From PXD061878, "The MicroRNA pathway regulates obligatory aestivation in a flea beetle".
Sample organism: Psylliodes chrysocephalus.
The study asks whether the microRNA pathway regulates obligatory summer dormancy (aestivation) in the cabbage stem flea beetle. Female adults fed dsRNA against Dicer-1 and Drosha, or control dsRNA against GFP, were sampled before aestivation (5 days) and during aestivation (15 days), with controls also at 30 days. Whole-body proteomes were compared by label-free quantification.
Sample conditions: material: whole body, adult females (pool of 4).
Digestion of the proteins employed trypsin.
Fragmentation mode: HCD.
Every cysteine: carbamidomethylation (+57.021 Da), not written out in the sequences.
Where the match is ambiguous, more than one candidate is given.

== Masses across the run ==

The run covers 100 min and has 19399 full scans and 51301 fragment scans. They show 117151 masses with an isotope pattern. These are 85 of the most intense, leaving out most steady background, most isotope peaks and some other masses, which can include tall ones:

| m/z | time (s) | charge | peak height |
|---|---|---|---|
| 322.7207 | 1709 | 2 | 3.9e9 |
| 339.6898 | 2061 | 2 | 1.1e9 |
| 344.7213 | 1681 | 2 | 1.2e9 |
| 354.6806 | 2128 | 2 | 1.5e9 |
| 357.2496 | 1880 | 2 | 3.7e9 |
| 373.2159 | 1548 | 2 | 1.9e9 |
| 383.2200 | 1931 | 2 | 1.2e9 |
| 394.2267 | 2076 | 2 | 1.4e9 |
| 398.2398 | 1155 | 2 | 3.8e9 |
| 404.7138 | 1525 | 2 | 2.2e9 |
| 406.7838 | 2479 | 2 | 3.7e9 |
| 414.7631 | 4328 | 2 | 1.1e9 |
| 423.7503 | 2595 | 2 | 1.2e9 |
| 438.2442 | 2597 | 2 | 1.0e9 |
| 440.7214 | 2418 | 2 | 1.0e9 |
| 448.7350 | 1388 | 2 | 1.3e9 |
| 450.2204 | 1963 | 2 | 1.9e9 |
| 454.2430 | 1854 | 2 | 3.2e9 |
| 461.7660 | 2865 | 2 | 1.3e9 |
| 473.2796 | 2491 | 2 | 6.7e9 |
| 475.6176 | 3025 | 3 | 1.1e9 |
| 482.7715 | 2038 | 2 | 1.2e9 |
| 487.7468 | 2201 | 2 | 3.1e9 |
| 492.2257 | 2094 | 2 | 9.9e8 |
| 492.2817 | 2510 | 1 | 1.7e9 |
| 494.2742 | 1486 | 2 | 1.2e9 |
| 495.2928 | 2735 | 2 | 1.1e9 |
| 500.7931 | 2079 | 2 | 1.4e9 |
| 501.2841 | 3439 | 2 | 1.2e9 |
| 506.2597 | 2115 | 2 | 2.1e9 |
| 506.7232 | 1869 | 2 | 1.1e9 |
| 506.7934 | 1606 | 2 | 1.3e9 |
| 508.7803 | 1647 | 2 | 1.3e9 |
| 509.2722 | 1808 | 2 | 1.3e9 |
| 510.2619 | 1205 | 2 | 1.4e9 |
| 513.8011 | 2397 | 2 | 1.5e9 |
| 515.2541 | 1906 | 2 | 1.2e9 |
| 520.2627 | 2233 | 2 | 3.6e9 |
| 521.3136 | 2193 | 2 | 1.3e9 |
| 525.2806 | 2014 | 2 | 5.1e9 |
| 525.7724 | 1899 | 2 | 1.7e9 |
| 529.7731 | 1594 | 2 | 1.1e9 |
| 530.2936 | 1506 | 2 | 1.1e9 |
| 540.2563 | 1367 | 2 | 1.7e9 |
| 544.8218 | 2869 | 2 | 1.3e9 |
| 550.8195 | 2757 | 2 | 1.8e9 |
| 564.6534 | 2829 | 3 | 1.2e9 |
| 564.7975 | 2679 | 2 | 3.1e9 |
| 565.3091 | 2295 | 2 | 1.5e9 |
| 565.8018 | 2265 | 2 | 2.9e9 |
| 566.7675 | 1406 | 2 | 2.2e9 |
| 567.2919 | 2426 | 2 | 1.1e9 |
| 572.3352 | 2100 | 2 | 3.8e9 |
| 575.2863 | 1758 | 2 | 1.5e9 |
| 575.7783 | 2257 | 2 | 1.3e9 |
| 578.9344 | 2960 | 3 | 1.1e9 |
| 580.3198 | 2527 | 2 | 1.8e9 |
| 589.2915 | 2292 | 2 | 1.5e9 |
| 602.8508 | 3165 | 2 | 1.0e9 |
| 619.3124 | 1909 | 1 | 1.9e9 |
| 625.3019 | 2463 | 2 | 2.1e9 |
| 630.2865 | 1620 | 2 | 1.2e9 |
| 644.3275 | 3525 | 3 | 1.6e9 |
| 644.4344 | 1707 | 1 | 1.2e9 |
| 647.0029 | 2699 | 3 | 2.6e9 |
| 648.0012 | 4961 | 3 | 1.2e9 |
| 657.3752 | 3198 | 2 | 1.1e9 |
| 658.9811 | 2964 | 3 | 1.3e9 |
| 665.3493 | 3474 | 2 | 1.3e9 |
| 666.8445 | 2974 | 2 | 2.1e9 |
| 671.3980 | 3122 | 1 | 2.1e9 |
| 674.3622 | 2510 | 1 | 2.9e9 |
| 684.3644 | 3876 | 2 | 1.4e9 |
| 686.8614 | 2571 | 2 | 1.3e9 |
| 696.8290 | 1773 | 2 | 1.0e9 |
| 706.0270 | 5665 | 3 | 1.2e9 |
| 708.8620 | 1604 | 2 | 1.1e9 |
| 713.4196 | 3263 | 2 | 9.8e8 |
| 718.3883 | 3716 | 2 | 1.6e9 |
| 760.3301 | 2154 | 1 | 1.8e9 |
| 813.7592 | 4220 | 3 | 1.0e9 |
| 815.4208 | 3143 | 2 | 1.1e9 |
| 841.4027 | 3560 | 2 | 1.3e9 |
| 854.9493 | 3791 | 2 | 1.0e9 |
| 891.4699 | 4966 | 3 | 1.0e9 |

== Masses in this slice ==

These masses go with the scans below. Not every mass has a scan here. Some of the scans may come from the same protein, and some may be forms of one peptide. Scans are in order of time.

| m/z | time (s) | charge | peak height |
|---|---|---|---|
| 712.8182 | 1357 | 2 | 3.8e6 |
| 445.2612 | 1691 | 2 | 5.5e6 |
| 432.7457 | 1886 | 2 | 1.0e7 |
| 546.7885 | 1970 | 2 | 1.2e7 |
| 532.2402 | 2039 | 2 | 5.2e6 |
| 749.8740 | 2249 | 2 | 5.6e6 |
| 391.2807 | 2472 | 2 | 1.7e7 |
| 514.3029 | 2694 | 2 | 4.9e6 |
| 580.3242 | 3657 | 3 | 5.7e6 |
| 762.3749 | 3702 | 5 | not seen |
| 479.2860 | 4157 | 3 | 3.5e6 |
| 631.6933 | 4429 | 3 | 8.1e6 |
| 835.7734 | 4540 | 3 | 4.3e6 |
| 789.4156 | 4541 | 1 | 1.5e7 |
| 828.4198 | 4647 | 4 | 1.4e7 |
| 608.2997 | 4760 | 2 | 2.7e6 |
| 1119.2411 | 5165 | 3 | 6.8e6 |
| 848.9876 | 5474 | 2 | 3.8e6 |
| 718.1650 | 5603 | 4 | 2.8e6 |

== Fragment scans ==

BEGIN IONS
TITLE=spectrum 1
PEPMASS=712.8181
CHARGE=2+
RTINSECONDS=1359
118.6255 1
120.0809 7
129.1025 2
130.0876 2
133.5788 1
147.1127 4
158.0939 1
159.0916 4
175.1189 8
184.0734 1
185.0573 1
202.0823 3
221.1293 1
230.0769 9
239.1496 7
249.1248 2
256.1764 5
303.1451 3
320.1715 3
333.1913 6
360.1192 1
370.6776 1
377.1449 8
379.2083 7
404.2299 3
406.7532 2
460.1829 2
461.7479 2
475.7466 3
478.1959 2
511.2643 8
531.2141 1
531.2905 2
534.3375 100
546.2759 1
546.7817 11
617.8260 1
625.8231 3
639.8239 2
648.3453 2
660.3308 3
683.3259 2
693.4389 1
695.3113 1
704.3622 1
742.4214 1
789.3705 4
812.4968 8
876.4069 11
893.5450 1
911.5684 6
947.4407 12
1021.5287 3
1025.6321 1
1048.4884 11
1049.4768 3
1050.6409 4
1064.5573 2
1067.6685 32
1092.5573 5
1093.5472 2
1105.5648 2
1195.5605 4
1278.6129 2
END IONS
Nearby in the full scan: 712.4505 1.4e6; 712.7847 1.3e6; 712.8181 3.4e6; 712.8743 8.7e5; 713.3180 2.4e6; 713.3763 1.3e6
Candidates, best first: {"NDFTASEEEQVR": "high, 99%"}
From: S-phase kinase-associated protein 1 (PSYICH_LOCUS627, A0A9P0CGC4)
Matched peaks:
y8	947.44
y7	876.41
y9	1048.49
b2	230.08
y1	175.12
b3	377.14
immonium F	120.08
y2-H2O	256.18
y10	1195.56
y6	789.37
a2	202.08
y5	660.33
b4-H2O	460.18
b4	478.20
y4	531.29
y1-NH3	158.09
b3-NH3	360.12
b5-H2O	531.21

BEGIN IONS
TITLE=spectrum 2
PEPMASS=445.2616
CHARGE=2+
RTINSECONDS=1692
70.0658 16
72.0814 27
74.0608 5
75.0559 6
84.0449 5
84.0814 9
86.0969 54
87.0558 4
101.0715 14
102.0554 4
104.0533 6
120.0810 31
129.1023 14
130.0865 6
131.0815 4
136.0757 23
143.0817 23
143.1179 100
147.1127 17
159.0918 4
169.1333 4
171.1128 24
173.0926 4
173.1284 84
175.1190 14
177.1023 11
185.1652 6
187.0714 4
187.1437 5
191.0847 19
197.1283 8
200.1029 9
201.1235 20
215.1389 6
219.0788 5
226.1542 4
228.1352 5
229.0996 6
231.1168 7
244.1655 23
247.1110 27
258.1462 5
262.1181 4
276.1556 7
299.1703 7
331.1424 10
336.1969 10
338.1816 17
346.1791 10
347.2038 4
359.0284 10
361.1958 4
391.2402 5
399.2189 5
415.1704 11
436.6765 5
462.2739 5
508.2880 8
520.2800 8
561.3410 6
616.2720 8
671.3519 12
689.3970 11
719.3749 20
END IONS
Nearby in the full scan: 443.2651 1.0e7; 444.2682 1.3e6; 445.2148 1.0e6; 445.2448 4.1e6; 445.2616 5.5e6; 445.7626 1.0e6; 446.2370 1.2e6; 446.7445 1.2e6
Candidates, best first: {"TVQVAFPK": "high, 99%"}
From: Serpin domain-containing protein (PSYICH_LOCUS10733, A0A9P0GI92)
Matched peaks:
a2	173.13
immonium F	120.08
immonium V	72.08
y2	244.17
b2	201.12
y1	147.11
immonium P	70.07
y1-H2O	129.10
immonium Q	101.07
y6	689.40
immonium K-NH3	84.08
QVA internal	299.17
y1-NH3	130.09
y5	561.34
immonium Q-NH3	84.04
y4	462.27
y3	391.24
a1	74.06
y2-H2O	226.15

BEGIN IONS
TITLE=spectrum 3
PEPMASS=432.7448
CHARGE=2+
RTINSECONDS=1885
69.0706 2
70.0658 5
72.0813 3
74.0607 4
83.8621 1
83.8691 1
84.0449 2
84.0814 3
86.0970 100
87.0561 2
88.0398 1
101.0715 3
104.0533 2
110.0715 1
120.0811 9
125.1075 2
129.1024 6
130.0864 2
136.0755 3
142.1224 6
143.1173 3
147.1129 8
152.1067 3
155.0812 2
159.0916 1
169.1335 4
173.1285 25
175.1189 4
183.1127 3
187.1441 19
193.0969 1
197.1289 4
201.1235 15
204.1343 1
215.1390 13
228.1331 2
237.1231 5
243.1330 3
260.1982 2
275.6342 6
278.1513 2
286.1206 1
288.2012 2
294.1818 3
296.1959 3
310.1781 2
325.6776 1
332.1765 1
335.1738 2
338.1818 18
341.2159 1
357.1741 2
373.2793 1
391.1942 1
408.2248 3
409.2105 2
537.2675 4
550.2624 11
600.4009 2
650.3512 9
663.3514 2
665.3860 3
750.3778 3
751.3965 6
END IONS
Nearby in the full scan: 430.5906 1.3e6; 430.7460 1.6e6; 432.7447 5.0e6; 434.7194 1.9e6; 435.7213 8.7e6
Candidates, best first: {"LTLENFK": "high, 99%"}
From: Serpin domain-containing protein (PSYICH_LOCUS10733, A0A9P0GI92)
Matched peaks:
immonium L/I	86.10
a2	187.14
b2	215.14
y5	650.35
immonium F	120.08
y1	147.11
y1-H2O	129.10
y6	751.40
y4	537.27
b2-H2O	197.13
immonium T	74.06
y3	408.22
LE internal	243.13
y2	294.18
immonium K-NH3	84.08
y1-NH3	130.09
immonium N	87.06
immonium E-H2O	84.04
LEN internal	357.17
y3-NH3	391.19
y5^2	325.68

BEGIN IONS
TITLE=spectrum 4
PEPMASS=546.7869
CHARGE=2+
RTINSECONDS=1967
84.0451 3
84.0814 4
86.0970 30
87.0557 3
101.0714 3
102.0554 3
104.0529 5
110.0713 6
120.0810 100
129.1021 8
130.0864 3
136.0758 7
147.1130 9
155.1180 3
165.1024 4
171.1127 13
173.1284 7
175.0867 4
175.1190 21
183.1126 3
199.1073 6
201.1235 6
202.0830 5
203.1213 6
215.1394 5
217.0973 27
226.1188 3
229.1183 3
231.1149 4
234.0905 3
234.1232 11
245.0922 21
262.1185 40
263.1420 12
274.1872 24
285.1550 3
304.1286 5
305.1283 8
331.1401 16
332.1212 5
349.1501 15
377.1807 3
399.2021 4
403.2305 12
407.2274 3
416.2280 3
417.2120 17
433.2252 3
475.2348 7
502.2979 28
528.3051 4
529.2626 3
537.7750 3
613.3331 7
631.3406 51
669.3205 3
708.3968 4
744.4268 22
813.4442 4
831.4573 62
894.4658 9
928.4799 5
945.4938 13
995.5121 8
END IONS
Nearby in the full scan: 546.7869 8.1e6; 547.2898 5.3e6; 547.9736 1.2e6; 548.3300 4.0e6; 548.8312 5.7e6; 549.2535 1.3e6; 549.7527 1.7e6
Candidates, best first: {"FNSLEVEVR": "high, 99%"}
From: Xylulose kinase (PSYICH_LOCUS7459, A0A9P0CWN6)
Matched peaks:
immonium F	120.08
y7	831.46
y5	631.34
b2	262.12
immonium L/I	86.10
y4	502.30
y2	274.19
y6	744.43
b2-NH3	245.09
y1	175.12
b3-H2O	331.14
b3	349.15
y8	945.49
y3	403.23
a2	234.12
SL-CO internal	173.13
y5-H2O	613.33
SL internal	201.12
y8-NH3	928.48
NS internal	202.08
b3-NH3	332.12
y7-H2O	813.44
immonium E	102.06
immonium E-H2O	84.05
SL-H2O internal	183.11
y7-H2O^2	407.23
EV internal	229.12
y7^2	416.23
immonium N	87.06

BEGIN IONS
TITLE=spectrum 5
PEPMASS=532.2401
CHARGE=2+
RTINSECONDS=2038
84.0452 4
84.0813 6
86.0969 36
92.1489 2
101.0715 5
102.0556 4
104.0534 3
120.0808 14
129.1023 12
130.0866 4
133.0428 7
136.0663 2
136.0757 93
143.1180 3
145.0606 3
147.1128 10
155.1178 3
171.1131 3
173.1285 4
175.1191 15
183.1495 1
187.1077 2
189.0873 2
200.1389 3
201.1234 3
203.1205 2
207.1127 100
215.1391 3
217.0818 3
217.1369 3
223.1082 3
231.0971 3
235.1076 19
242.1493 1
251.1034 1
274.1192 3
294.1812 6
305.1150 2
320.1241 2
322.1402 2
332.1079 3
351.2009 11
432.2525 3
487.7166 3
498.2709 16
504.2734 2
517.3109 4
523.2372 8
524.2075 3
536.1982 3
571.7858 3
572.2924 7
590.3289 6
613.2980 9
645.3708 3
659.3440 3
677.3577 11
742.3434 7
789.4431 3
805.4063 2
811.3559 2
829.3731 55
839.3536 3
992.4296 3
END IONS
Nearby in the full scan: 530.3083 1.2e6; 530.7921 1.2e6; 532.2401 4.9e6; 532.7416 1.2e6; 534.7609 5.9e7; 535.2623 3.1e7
Candidates, best first: {"AYSEDFGFK": "high, 99%"}
From: Xylulose kinase (PSYICH_LOCUS7459, A0A9P0CWN6)
Matched peaks:
a2	207.11
immonium Y	136.08
y7	829.37
b2	235.11
y4	498.27
immonium F	120.08
y1-H2O	129.10
y3	351.20
y1	147.11
y5	613.30
precursor-H2O^2	523.24
y6	742.34
immonium K-NH3	84.08
y2	294.18
y1-NH3	130.09
immonium E	102.06
immonium E-H2O	84.05
YS-CO internal	223.11
y8	992.43
SED internal	332.11
y8-H2O^2	487.72
SE internal	217.08
b3	322.14
DFG internal	320.12
SE-CO internal	189.09
y7-H2O	811.36
YS internal	251.10

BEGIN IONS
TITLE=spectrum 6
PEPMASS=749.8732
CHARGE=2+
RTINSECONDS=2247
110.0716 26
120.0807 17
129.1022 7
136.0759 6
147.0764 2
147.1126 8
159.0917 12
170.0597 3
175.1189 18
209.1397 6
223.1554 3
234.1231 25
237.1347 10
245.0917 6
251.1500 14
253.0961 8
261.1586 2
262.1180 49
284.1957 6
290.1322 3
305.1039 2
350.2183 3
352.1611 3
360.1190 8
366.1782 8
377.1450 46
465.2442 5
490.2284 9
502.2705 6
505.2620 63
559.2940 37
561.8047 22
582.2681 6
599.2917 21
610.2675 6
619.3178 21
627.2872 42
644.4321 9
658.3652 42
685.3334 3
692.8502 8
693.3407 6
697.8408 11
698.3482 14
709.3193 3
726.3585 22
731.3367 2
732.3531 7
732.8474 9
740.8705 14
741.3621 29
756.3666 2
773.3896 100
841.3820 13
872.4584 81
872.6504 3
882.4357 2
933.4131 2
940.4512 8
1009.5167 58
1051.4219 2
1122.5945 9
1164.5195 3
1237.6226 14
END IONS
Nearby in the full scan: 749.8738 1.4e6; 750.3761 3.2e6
Candidates, best first: {"NFDLHVDVGGGNVR": "high, 99%"}
From: Uncharacterized protein (PSYICH_LOCUS10537, A0A9P0GHN6)
Matched peaks:
y8	773.39
y9	872.46
y10^2	505.26
y10	1009.52
b2	262.12
b3	377.15
b5	627.29
y7	658.37
y6	559.29
precursor-NH3^2	741.36
immonium H	110.07
a2	234.12
y11^2	561.80
b6	726.36
a5	599.29
y12^2	619.32
y1	175.12
immonium F	120.08
precursor-H2O^2	740.87
LH internal	251.15
y12	1237.62
b7	841.38
HV internal	237.13
b4	490.23
y11	1122.59
y13^2	692.85
DLH internal	366.18
b3-NH3	360.12
b8	940.45
b5-NH3	610.27
b2-NH3	245.09
HV-CO internal	209.14
y5	502.27
DLHV internal	465.24
HVD internal	352.16
LH-CO internal	223.16
LHV internal	350.22
y8-NH3	756.37

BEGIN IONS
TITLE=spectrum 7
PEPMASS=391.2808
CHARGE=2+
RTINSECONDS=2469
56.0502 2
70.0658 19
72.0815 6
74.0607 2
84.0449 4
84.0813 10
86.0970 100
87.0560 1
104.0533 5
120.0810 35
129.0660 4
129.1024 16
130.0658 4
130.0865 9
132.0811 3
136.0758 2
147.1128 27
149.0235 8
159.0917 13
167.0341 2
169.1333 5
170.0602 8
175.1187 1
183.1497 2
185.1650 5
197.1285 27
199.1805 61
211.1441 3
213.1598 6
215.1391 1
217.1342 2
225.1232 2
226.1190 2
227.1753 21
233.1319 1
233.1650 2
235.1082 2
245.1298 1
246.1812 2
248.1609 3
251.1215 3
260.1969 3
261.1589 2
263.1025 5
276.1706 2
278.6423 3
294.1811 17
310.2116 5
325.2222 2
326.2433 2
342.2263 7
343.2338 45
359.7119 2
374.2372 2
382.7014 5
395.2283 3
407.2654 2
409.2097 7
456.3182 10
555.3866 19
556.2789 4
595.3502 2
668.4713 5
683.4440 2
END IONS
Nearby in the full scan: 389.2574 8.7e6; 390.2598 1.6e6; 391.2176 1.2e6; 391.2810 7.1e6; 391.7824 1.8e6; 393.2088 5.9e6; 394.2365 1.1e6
Candidates, best first: {"LLVLPVK": "high, 99%"}
From: Uncharacterized protein (PSYICH_LOCUS10537, A0A9P0GHN6)
Matched peaks:
immonium L/I	86.10
a2	199.18
y3	343.23
PV internal	197.13
y1	147.11
b2	227.18
immonium P	70.07
y5	555.39
y1-H2O	129.10
immonium K-NH3	84.08
y4	456.32
y1-NH3	130.09
LV internal	213.16
immonium V	72.08
y6	668.47
PV-CO internal	169.13
VLP internal	310.21
LV-CO internal	185.17
LP internal	211.14
y2	246.18
b3	326.24
y3-H2O	325.22
LP-CO internal	183.15

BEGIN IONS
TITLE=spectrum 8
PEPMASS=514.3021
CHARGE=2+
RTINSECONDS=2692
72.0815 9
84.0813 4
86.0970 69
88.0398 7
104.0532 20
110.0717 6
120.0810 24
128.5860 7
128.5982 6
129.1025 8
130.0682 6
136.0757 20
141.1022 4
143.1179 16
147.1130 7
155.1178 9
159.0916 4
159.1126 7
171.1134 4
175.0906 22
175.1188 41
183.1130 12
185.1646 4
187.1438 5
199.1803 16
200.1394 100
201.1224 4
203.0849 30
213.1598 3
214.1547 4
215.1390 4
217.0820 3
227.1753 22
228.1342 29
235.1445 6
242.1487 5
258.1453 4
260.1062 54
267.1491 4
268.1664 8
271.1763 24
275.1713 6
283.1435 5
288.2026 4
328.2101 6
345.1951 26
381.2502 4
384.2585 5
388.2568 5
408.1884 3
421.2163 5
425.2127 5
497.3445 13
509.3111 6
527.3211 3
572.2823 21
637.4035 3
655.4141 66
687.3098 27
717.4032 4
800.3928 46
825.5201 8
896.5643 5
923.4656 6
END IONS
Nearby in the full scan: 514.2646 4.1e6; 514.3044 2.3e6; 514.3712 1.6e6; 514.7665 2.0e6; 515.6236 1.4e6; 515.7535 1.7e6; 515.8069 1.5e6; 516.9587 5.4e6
Candidates, best first: {"MAGIPGLLQK": "high, 99%"}
From: Ankyrin repeat domain-containing protein (PSYICH_LOCUS6777, A0A9P0GDW0)
Matched peaks:
immonium L/I	86.10
y6	655.41
b3	260.11
b2	203.08
a2	175.09
immonium M	104.05
y8	825.52
GIP internal	268.17
y1-H2O	129.10
y1	147.11
y6^2	328.21
y2	275.17
PGLLQ internal	509.31
y3	388.26
y9	896.56
AGI internal	242.15
immonium K-NH3	84.08
IPGL internal	381.25
y2-NH3	258.15
Probable co-eluting peptide: NIIDFYSR, charge 2, m/z 514.26; its peaks: y1 175.12, b2 228.13, y3 425.21, y4 572.28, y5 687.31, y6 800.39

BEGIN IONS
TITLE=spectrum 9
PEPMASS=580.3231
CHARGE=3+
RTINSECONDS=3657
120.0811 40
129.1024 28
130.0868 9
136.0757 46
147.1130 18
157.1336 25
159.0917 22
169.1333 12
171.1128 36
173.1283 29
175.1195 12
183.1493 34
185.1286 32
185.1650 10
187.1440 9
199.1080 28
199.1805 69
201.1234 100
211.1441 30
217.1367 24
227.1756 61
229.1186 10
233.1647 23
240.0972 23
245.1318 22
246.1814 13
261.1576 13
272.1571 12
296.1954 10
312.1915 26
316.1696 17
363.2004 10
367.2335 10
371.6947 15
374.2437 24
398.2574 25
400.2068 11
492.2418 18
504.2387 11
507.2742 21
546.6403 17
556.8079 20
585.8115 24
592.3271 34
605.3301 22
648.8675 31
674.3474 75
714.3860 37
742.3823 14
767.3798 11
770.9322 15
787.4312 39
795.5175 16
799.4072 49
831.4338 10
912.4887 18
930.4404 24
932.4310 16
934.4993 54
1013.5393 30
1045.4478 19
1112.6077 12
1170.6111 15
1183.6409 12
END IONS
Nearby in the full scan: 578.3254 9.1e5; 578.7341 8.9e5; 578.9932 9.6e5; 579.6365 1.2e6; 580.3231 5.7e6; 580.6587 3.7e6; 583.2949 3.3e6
Candidates, best first: {"TPLMLAVTLGHLESTR": "high, 99%"}
From: Ankyrin repeat domain-containing protein (PSYICH_LOCUS6777, A0A9P0GDW0)
Matched peaks:
y7	799.41
y13^2	714.39
a2	171.11
y11^2	592.33
y12^2	648.87
y9	1013.54
b2	199.11
b3	312.19
y5	605.33
y9^2	507.27
y10^2	556.81
y8	912.49
y4	492.24
y15^3	546.64
MLA internal	316.17
y6^2	371.69
y14^2	770.93
y6	742.38
y1	175.12
y11	1183.64
y10	1112.61
y7^2	400.21
y3	363.20

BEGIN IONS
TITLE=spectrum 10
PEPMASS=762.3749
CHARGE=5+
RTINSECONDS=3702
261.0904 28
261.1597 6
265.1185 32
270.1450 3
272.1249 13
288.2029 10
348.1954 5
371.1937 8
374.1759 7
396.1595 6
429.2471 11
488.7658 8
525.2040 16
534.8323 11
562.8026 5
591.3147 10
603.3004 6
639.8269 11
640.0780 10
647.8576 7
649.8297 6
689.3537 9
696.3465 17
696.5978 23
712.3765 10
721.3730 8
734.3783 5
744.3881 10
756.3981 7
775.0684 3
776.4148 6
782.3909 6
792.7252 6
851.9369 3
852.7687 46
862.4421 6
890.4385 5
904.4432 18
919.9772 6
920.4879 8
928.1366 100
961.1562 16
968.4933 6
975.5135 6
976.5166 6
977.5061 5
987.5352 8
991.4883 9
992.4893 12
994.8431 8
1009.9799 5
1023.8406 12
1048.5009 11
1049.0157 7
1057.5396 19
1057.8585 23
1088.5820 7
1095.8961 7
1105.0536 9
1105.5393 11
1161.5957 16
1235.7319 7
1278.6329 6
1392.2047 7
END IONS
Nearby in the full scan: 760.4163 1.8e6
Candidates, best first: {"TYMEITSTVPEPHLICKPFADAEEIYRPMVNR": "high, 98%"}
From: Xylulose kinase (PSYICH_LOCUS7459, A0A9P0CWN6)
Matched peaks:
y23^3	928.14
y21^3	852.77
b2	265.12
ME internal	261.09
y27^3	1057.54
y15^2	904.44
y24^3	961.16
y19^2	1161.60
b4	525.20
y26^3	1023.84
b17-NH3^2	992.49
b10-H2O	1105.54
y17^2	1048.50
y18^2	1105.05
y11^2	689.35
y25^3	994.84
MEI internal	374.18
b3	396.16
y13^2	782.39
y15^3	603.30
y16^2	968.49

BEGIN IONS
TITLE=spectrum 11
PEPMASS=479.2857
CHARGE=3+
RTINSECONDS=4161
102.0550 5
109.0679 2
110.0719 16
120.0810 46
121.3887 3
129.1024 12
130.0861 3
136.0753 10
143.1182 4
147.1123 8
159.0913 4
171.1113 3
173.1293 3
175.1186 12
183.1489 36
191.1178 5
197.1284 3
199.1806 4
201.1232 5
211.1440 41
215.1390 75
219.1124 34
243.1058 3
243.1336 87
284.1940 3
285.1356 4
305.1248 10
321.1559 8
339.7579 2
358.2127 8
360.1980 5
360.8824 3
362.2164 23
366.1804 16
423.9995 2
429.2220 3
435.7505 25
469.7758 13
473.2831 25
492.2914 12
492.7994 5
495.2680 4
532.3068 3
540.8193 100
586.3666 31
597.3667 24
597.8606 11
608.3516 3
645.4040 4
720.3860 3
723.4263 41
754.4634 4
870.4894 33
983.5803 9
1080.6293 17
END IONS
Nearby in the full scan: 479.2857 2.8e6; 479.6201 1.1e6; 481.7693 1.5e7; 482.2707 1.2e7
Candidates, best first: {"IEIPLFHILNAR": "high, 99%"}
From: Ankyrin repeat domain-containing protein (PSYICH_LOCUS6777, A0A9P0GDW0)
Matched peaks:
y9^2	540.82
b2	243.13
a2	215.14
immonium F	120.08
y6	723.43
IP internal	211.14
IP-CO internal	183.15
y7	870.49
y5	586.37
y7^2	435.75
y4	473.28
y10^2	597.37
y6^2	362.22
y9	1080.63
immonium H	110.07
y1	175.12
y8^2	492.29
y8	983.58
PLF internal	358.21
immonium E	102.06
y3	360.20
PLFH internal	495.27
FH internal	285.14
y9^3	360.88
PLFHI internal	608.35
y9-NH3^2	532.31

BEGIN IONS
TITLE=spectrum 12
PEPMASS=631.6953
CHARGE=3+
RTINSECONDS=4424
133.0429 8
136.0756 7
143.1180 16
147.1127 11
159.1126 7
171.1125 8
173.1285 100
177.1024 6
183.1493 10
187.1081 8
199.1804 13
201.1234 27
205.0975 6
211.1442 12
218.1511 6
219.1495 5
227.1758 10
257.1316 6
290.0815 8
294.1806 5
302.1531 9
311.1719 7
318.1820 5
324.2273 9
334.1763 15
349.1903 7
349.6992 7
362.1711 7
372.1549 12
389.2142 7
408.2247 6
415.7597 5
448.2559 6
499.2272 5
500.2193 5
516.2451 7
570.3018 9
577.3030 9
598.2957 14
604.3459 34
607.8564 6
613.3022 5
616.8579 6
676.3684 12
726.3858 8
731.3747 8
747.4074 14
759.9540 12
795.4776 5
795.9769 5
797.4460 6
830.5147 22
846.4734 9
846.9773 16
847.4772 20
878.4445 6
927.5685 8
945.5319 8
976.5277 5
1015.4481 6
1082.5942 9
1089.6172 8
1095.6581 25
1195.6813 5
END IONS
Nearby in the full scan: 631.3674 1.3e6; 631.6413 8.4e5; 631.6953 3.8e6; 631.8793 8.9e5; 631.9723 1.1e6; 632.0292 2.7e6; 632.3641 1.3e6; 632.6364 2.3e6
Candidates, best first: {"SIVDFVHPAPLIPVNFK": "high, 99%"}
From: Uncharacterized protein (PSYICH_LOCUS1135, A0A9P0G749)
Matched peaks:
a2	173.13
y5	604.35
b2	201.12
y10	1095.66
y7	830.51
y15^2 isotope	847.48
y15^2	846.98
y1	147.11
PLI internal	324.23
y8	927.57
PVN internal	311.17
VDF internal	362.17
y14^2	797.45
y3	408.22
y11^2	616.86
DFVH internal	499.23
y7^2	415.76
y2	294.18

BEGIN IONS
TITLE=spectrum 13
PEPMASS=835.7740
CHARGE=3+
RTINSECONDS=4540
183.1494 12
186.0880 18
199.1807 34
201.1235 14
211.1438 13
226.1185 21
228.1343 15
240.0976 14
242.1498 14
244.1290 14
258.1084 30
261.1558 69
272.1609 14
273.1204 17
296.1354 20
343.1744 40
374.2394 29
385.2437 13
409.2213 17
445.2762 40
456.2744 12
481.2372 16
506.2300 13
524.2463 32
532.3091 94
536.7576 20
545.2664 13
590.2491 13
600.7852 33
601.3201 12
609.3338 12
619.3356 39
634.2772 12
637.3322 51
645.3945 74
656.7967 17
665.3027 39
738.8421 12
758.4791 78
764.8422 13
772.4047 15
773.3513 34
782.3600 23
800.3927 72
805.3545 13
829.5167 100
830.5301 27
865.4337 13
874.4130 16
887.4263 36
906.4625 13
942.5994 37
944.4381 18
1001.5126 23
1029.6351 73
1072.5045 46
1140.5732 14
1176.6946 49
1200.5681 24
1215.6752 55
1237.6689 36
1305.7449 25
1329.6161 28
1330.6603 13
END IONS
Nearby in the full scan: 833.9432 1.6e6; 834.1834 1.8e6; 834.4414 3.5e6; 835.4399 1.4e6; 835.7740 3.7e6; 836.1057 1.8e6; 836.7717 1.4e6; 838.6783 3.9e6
Candidates, best first: {"TGHLDLYSGQQEFSLALLSAINK": "high, 99%"}
From: Serpin domain-containing protein (PSYICH_LOCUS10733, A0A9P0GI92)
Matched peaks:
y8	829.52
y5	532.31
y7	758.48
y6	645.39
y10	1029.64
b7	800.39
y2	261.16
b6	637.33
y11	1176.69
b10	1072.50
y4	445.28
b12^2	665.30
y9	942.60
b8	887.43
b14-H2O^2	773.35
b11^2	600.79
b5	524.25
QE internal	258.11
y3	374.24
b12	1329.62
y12	1305.74
b11	1200.57
b14^2	782.36
b10^2	536.76
b3	296.14
b9	944.44
GQ internal	186.09
b4	409.22
SGQ internal	273.12
b12-NH3^2	656.80
b16^2	874.41
IN internal	228.13
a7	772.40
y2-NH3	244.13
QE-H2O internal	240.10
SLA internal	272.16
SL internal	201.12
SLAL internal	385.24
b5-H2O	506.23
b13^2	738.84
a6	609.33

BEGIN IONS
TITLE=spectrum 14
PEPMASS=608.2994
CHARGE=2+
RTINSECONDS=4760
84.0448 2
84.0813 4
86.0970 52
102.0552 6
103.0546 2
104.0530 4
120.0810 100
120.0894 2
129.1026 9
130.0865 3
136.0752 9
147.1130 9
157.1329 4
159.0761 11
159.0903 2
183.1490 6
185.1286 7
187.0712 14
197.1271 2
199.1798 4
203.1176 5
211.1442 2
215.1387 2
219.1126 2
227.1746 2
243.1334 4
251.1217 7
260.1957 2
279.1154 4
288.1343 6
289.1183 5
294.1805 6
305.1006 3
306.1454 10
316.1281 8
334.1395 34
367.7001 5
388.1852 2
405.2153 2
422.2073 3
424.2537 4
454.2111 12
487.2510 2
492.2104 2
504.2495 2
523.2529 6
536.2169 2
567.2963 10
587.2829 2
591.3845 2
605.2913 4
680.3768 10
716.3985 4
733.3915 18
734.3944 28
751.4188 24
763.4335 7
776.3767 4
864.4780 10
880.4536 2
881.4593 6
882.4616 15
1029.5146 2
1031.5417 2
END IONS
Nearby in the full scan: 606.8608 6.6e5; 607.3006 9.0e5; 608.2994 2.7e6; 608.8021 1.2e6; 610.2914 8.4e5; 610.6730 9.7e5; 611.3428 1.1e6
Candidates, best first: {"DAFMALLCFK": "high, 99%"}
From: Xylulose kinase (PSYICH_LOCUS7459, A0A9P0CWN6)
Matched peaks:
immonium F	120.08
immonium L/I	86.10
b3	334.14
y6-NH3	734.39
y6	751.42
y7	882.46
b2	187.07
y3	454.21
a2	159.08
y4	567.30
y5	680.38
a3	306.15
y1	147.11
y1-H2O	129.10
b3-H2O	316.13
AL internal	185.13
FM-CO internal	251.12
y2	294.18
y6-NH3^2	367.70
LL-CO internal	199.18
immonium M	104.05
immonium K-NH3	84.08
FM internal	279.12
AL-CO internal	157.13
y1-NH3	130.09
y8	1029.51
b5	536.22
LL internal	227.17
AF internal	219.11

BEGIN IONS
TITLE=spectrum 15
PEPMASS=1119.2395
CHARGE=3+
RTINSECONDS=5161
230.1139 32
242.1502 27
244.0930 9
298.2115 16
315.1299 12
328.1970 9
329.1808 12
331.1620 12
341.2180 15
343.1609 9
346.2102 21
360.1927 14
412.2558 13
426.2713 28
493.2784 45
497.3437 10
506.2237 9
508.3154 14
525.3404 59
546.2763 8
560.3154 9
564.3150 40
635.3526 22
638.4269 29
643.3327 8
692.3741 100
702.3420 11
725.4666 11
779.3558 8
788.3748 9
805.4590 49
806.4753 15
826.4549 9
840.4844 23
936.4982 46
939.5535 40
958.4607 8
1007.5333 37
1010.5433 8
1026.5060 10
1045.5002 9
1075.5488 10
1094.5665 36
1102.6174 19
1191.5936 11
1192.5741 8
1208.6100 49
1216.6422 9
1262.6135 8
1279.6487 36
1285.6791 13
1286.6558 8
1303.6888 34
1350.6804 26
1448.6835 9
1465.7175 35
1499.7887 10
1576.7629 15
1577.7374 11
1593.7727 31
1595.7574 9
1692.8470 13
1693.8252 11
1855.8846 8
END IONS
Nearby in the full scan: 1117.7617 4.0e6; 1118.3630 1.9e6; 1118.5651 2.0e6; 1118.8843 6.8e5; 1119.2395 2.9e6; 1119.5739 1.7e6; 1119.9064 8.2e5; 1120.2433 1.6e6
Candidates, best first: {"AILQVLSDVYNSPVYVQDAANSAMLGAAFQAK selected as M+1": "high, 99%"}
From: Xylulose kinase (PSYICH_LOCUS7459, A0A9P0CWN6)
Matched peaks:
y7	692.37
b5	525.34
y12	1208.61
y8	805.46
y9	936.50
y4	493.28
y5	564.32
b9	939.55
y10	1007.53
y11	1094.57
y13	1279.65
y15	1465.72
b12	1303.69
y16	1593.77
b6	638.43
b4	426.27
LQ internal	242.15
y14	1350.68
b8	840.48
y6	635.35
y3	346.21
b10	1102.62
b3	298.21
LQV internal	341.22
PVY internal	360.19
b5-NH3	508.32
b12-H2O	1285.68
y17	1692.85
y3-NH3	329.18
QDA internal	315.13
y12-NH3	1191.59
PVYVQD internal	702.34
a5	497.34
y20^2	1026.51
VQD internal	343.16
YVQD internal	506.22
y3-H2O	328.20
QD internal	244.09
y15-NH3	1448.68
b12-NH3	1286.66
y13-NH3	1262.61

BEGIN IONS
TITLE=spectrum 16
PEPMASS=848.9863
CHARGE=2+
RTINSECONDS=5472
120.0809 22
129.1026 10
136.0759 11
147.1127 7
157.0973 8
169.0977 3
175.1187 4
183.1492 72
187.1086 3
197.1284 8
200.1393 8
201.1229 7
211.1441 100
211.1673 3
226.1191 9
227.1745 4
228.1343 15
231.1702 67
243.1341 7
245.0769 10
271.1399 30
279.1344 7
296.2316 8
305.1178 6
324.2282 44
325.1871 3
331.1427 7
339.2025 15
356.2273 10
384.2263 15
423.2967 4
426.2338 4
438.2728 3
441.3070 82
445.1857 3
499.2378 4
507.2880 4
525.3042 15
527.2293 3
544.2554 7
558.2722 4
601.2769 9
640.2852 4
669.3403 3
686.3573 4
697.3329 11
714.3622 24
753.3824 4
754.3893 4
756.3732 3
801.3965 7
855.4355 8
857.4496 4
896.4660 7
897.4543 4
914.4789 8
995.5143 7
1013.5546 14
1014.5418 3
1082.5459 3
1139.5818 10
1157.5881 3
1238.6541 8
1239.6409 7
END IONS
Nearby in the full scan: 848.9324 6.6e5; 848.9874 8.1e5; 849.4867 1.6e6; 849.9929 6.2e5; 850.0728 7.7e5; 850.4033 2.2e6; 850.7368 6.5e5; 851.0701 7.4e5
Candidates, best first: {"GVNICGISLVGSVPIIV": "high, 99%"}
From: Uncharacterized protein (PSYICH_LOCUS10786, A0A9P0D5G2)
Matched peaks:
PI internal	211.14
y4	441.31
PI-CO internal	183.15
y2	231.17
PII internal	324.23
b3	271.14
b7	714.36
b4	384.23
NI internal	228.13
b10	1013.55
b7-NH3	697.33
a4	356.23
a2	129.10
b12-H2O	1139.58
b6	601.28
NI-CO internal	200.14
b13-H2O	1238.65
b9	914.48
VP internal	197.13
b2	157.10
b8	801.40
b5	544.26
b9-H2O	896.47
ICG internal	331.14
IS internal	201.12
b13-NH3	1239.64
y4-H2O	423.30
b9-NH3	897.45
II internal	227.17
b12	1157.59
b5-NH3	527.23
SV internal	187.11
NICG internal	445.19
SV-H2O internal	169.10

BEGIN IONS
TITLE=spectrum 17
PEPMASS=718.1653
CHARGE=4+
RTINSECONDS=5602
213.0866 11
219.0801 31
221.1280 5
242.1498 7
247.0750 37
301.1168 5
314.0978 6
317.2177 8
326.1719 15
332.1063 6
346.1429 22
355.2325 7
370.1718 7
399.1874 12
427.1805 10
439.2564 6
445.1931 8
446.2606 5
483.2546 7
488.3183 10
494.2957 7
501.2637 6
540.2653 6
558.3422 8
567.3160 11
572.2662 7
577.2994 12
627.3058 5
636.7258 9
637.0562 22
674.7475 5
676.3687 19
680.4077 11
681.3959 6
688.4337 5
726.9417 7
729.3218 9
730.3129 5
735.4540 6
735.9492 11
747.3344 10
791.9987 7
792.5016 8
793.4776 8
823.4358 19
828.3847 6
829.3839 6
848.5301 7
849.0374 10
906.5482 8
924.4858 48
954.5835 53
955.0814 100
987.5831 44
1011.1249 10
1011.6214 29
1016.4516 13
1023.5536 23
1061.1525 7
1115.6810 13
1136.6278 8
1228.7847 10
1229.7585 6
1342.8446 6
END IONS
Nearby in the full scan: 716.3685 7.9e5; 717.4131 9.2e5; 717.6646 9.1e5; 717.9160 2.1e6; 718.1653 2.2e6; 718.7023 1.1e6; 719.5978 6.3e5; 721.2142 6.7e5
Candidates, best first: {"DMVLSNSVLPDLLQLIKPTTSLSLLR selected as M+3": "fairly high, 90%", "DMVLSNSVLPDLLQ(deam)LIKPTTSLSLLR selected as M+2": "very low, 5%"}
A deamidated peptide is hard to tell from a heavier isotope of the unmodified one.
From: Importin subunit alpha (PSYICH_LOCUS3533, A0A9P0CNH0)
Matched peaks for the leading candidate:
y17^2 isotope	955.08
y17^2	954.58
y9	987.58
b2	247.08
a2	219.08
y18^2 isotope	1011.62
y17^3 isotope	637.06
b3	346.14
LPD internal	326.17
y10	1115.68
y13^2 isotope	735.95
PDLLQ internal	567.32
b7	747.33
y18^2	1011.12
y15^2 isotope	849.04
y4	488.32
b7-H2O	729.32
y17^3	636.73
y14^2 isotope	792.50
y10^2	558.34
y15^2	848.53
y9^2	494.30
y14^2	792.00
LLQ internal	355.23
y13-NH3^2	726.94
b8-NH3	829.38
LPDL internal	439.26
y13^2	735.45
b8-H2O	828.38
b7-NH3	730.31
y6	688.43

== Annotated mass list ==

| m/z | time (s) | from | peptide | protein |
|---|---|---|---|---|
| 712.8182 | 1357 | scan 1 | NDFTASEEEQVR | S-phase kinase-associated protein 1 (A0A9P0CGC4) |
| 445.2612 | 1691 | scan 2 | TVQVAFPK | Serpin domain-containing protein (A0A9P0GI92) |
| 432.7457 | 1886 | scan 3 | LTLENFK | Serpin domain-containing protein (A0A9P0GI92) |
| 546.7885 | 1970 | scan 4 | FNSLEVEVR | Xylulose kinase (A0A9P0CWN6) |
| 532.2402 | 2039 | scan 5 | AYSEDFGFK | Xylulose kinase (A0A9P0CWN6) |
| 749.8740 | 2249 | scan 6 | NFDLHVDVGGGNVR | Uncharacterized protein (A0A9P0GHN6) |
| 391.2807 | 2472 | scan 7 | LLVLPVK | Uncharacterized protein (A0A9P0GHN6) |
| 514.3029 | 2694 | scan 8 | MAGIPGLLQK | Ankyrin repeat domain-containing protein (A0A9P0GDW0) |
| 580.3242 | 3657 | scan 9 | TPLMLAVTLGHLESTR | Ankyrin repeat domain-containing protein (A0A9P0GDW0) |
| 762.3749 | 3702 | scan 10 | TYMEITSTVPEPHLICKPFADAEEIYRPMVNR | Xylulose kinase (A0A9P0CWN6) |
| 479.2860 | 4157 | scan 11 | IEIPLFHILNAR | Ankyrin repeat domain-containing protein (A0A9P0GDW0) |
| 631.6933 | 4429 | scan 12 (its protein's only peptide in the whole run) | SIVDFVHPAPLIPVNFK | Uncharacterized protein (A0A9P0G749) (rests on one peptide) |
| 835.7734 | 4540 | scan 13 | TGHLDLYSGQQEFSLALLSAINK | Serpin domain-containing protein (A0A9P0GI92) |
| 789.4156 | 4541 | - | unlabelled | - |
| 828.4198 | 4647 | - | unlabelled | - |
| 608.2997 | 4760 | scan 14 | DAFMALLCFK | Xylulose kinase (A0A9P0CWN6) |
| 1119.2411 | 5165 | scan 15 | AILQVLSDVYNSPVYVQDAANSAMLGAAFQAK selected as M+1 | Xylulose kinase (A0A9P0CWN6) |
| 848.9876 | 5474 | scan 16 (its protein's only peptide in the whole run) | GVNICGISLVGSVPIIV | Uncharacterized protein (A0A9P0D5G2) (rests on one peptide) |
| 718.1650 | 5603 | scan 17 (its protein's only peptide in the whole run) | DMVLSNSVLPDLLQLIKPTTSLSLLR selected as M+3 | Importin subunit alpha (A0A9P0CNH0) (rests on one peptide) |

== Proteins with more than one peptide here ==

- Scans 2, 3 and 13: 3 peptides of Serpin domain-containing protein (PSYICH_LOCUS10733, A0A9P0GI92). These scans cover residues 34-56, 285-291 and 303-310 of its 417 residues.
- Scans 4, 5, 10, 14 and 15: 5 peptides of Xylulose kinase (PSYICH_LOCUS7459, A0A9P0CWN6). These scans cover residues 333-342, 406-414, 426-434, 452-483 and 492-523 of its 534 residues.
- Scans 6 and 7: 2 peptides of Uncharacterized protein (PSYICH_LOCUS10537, A0A9P0GHN6). These scans cover residues 134-140 and 175-188 of its 248 residues.
- Scans 8, 9 and 11: 3 peptides of Ankyrin repeat domain-containing protein (PSYICH_LOCUS6777, A0A9P0GDW0). These scans cover residues 45-60, 108-117 and 413-424 of its 606 residues.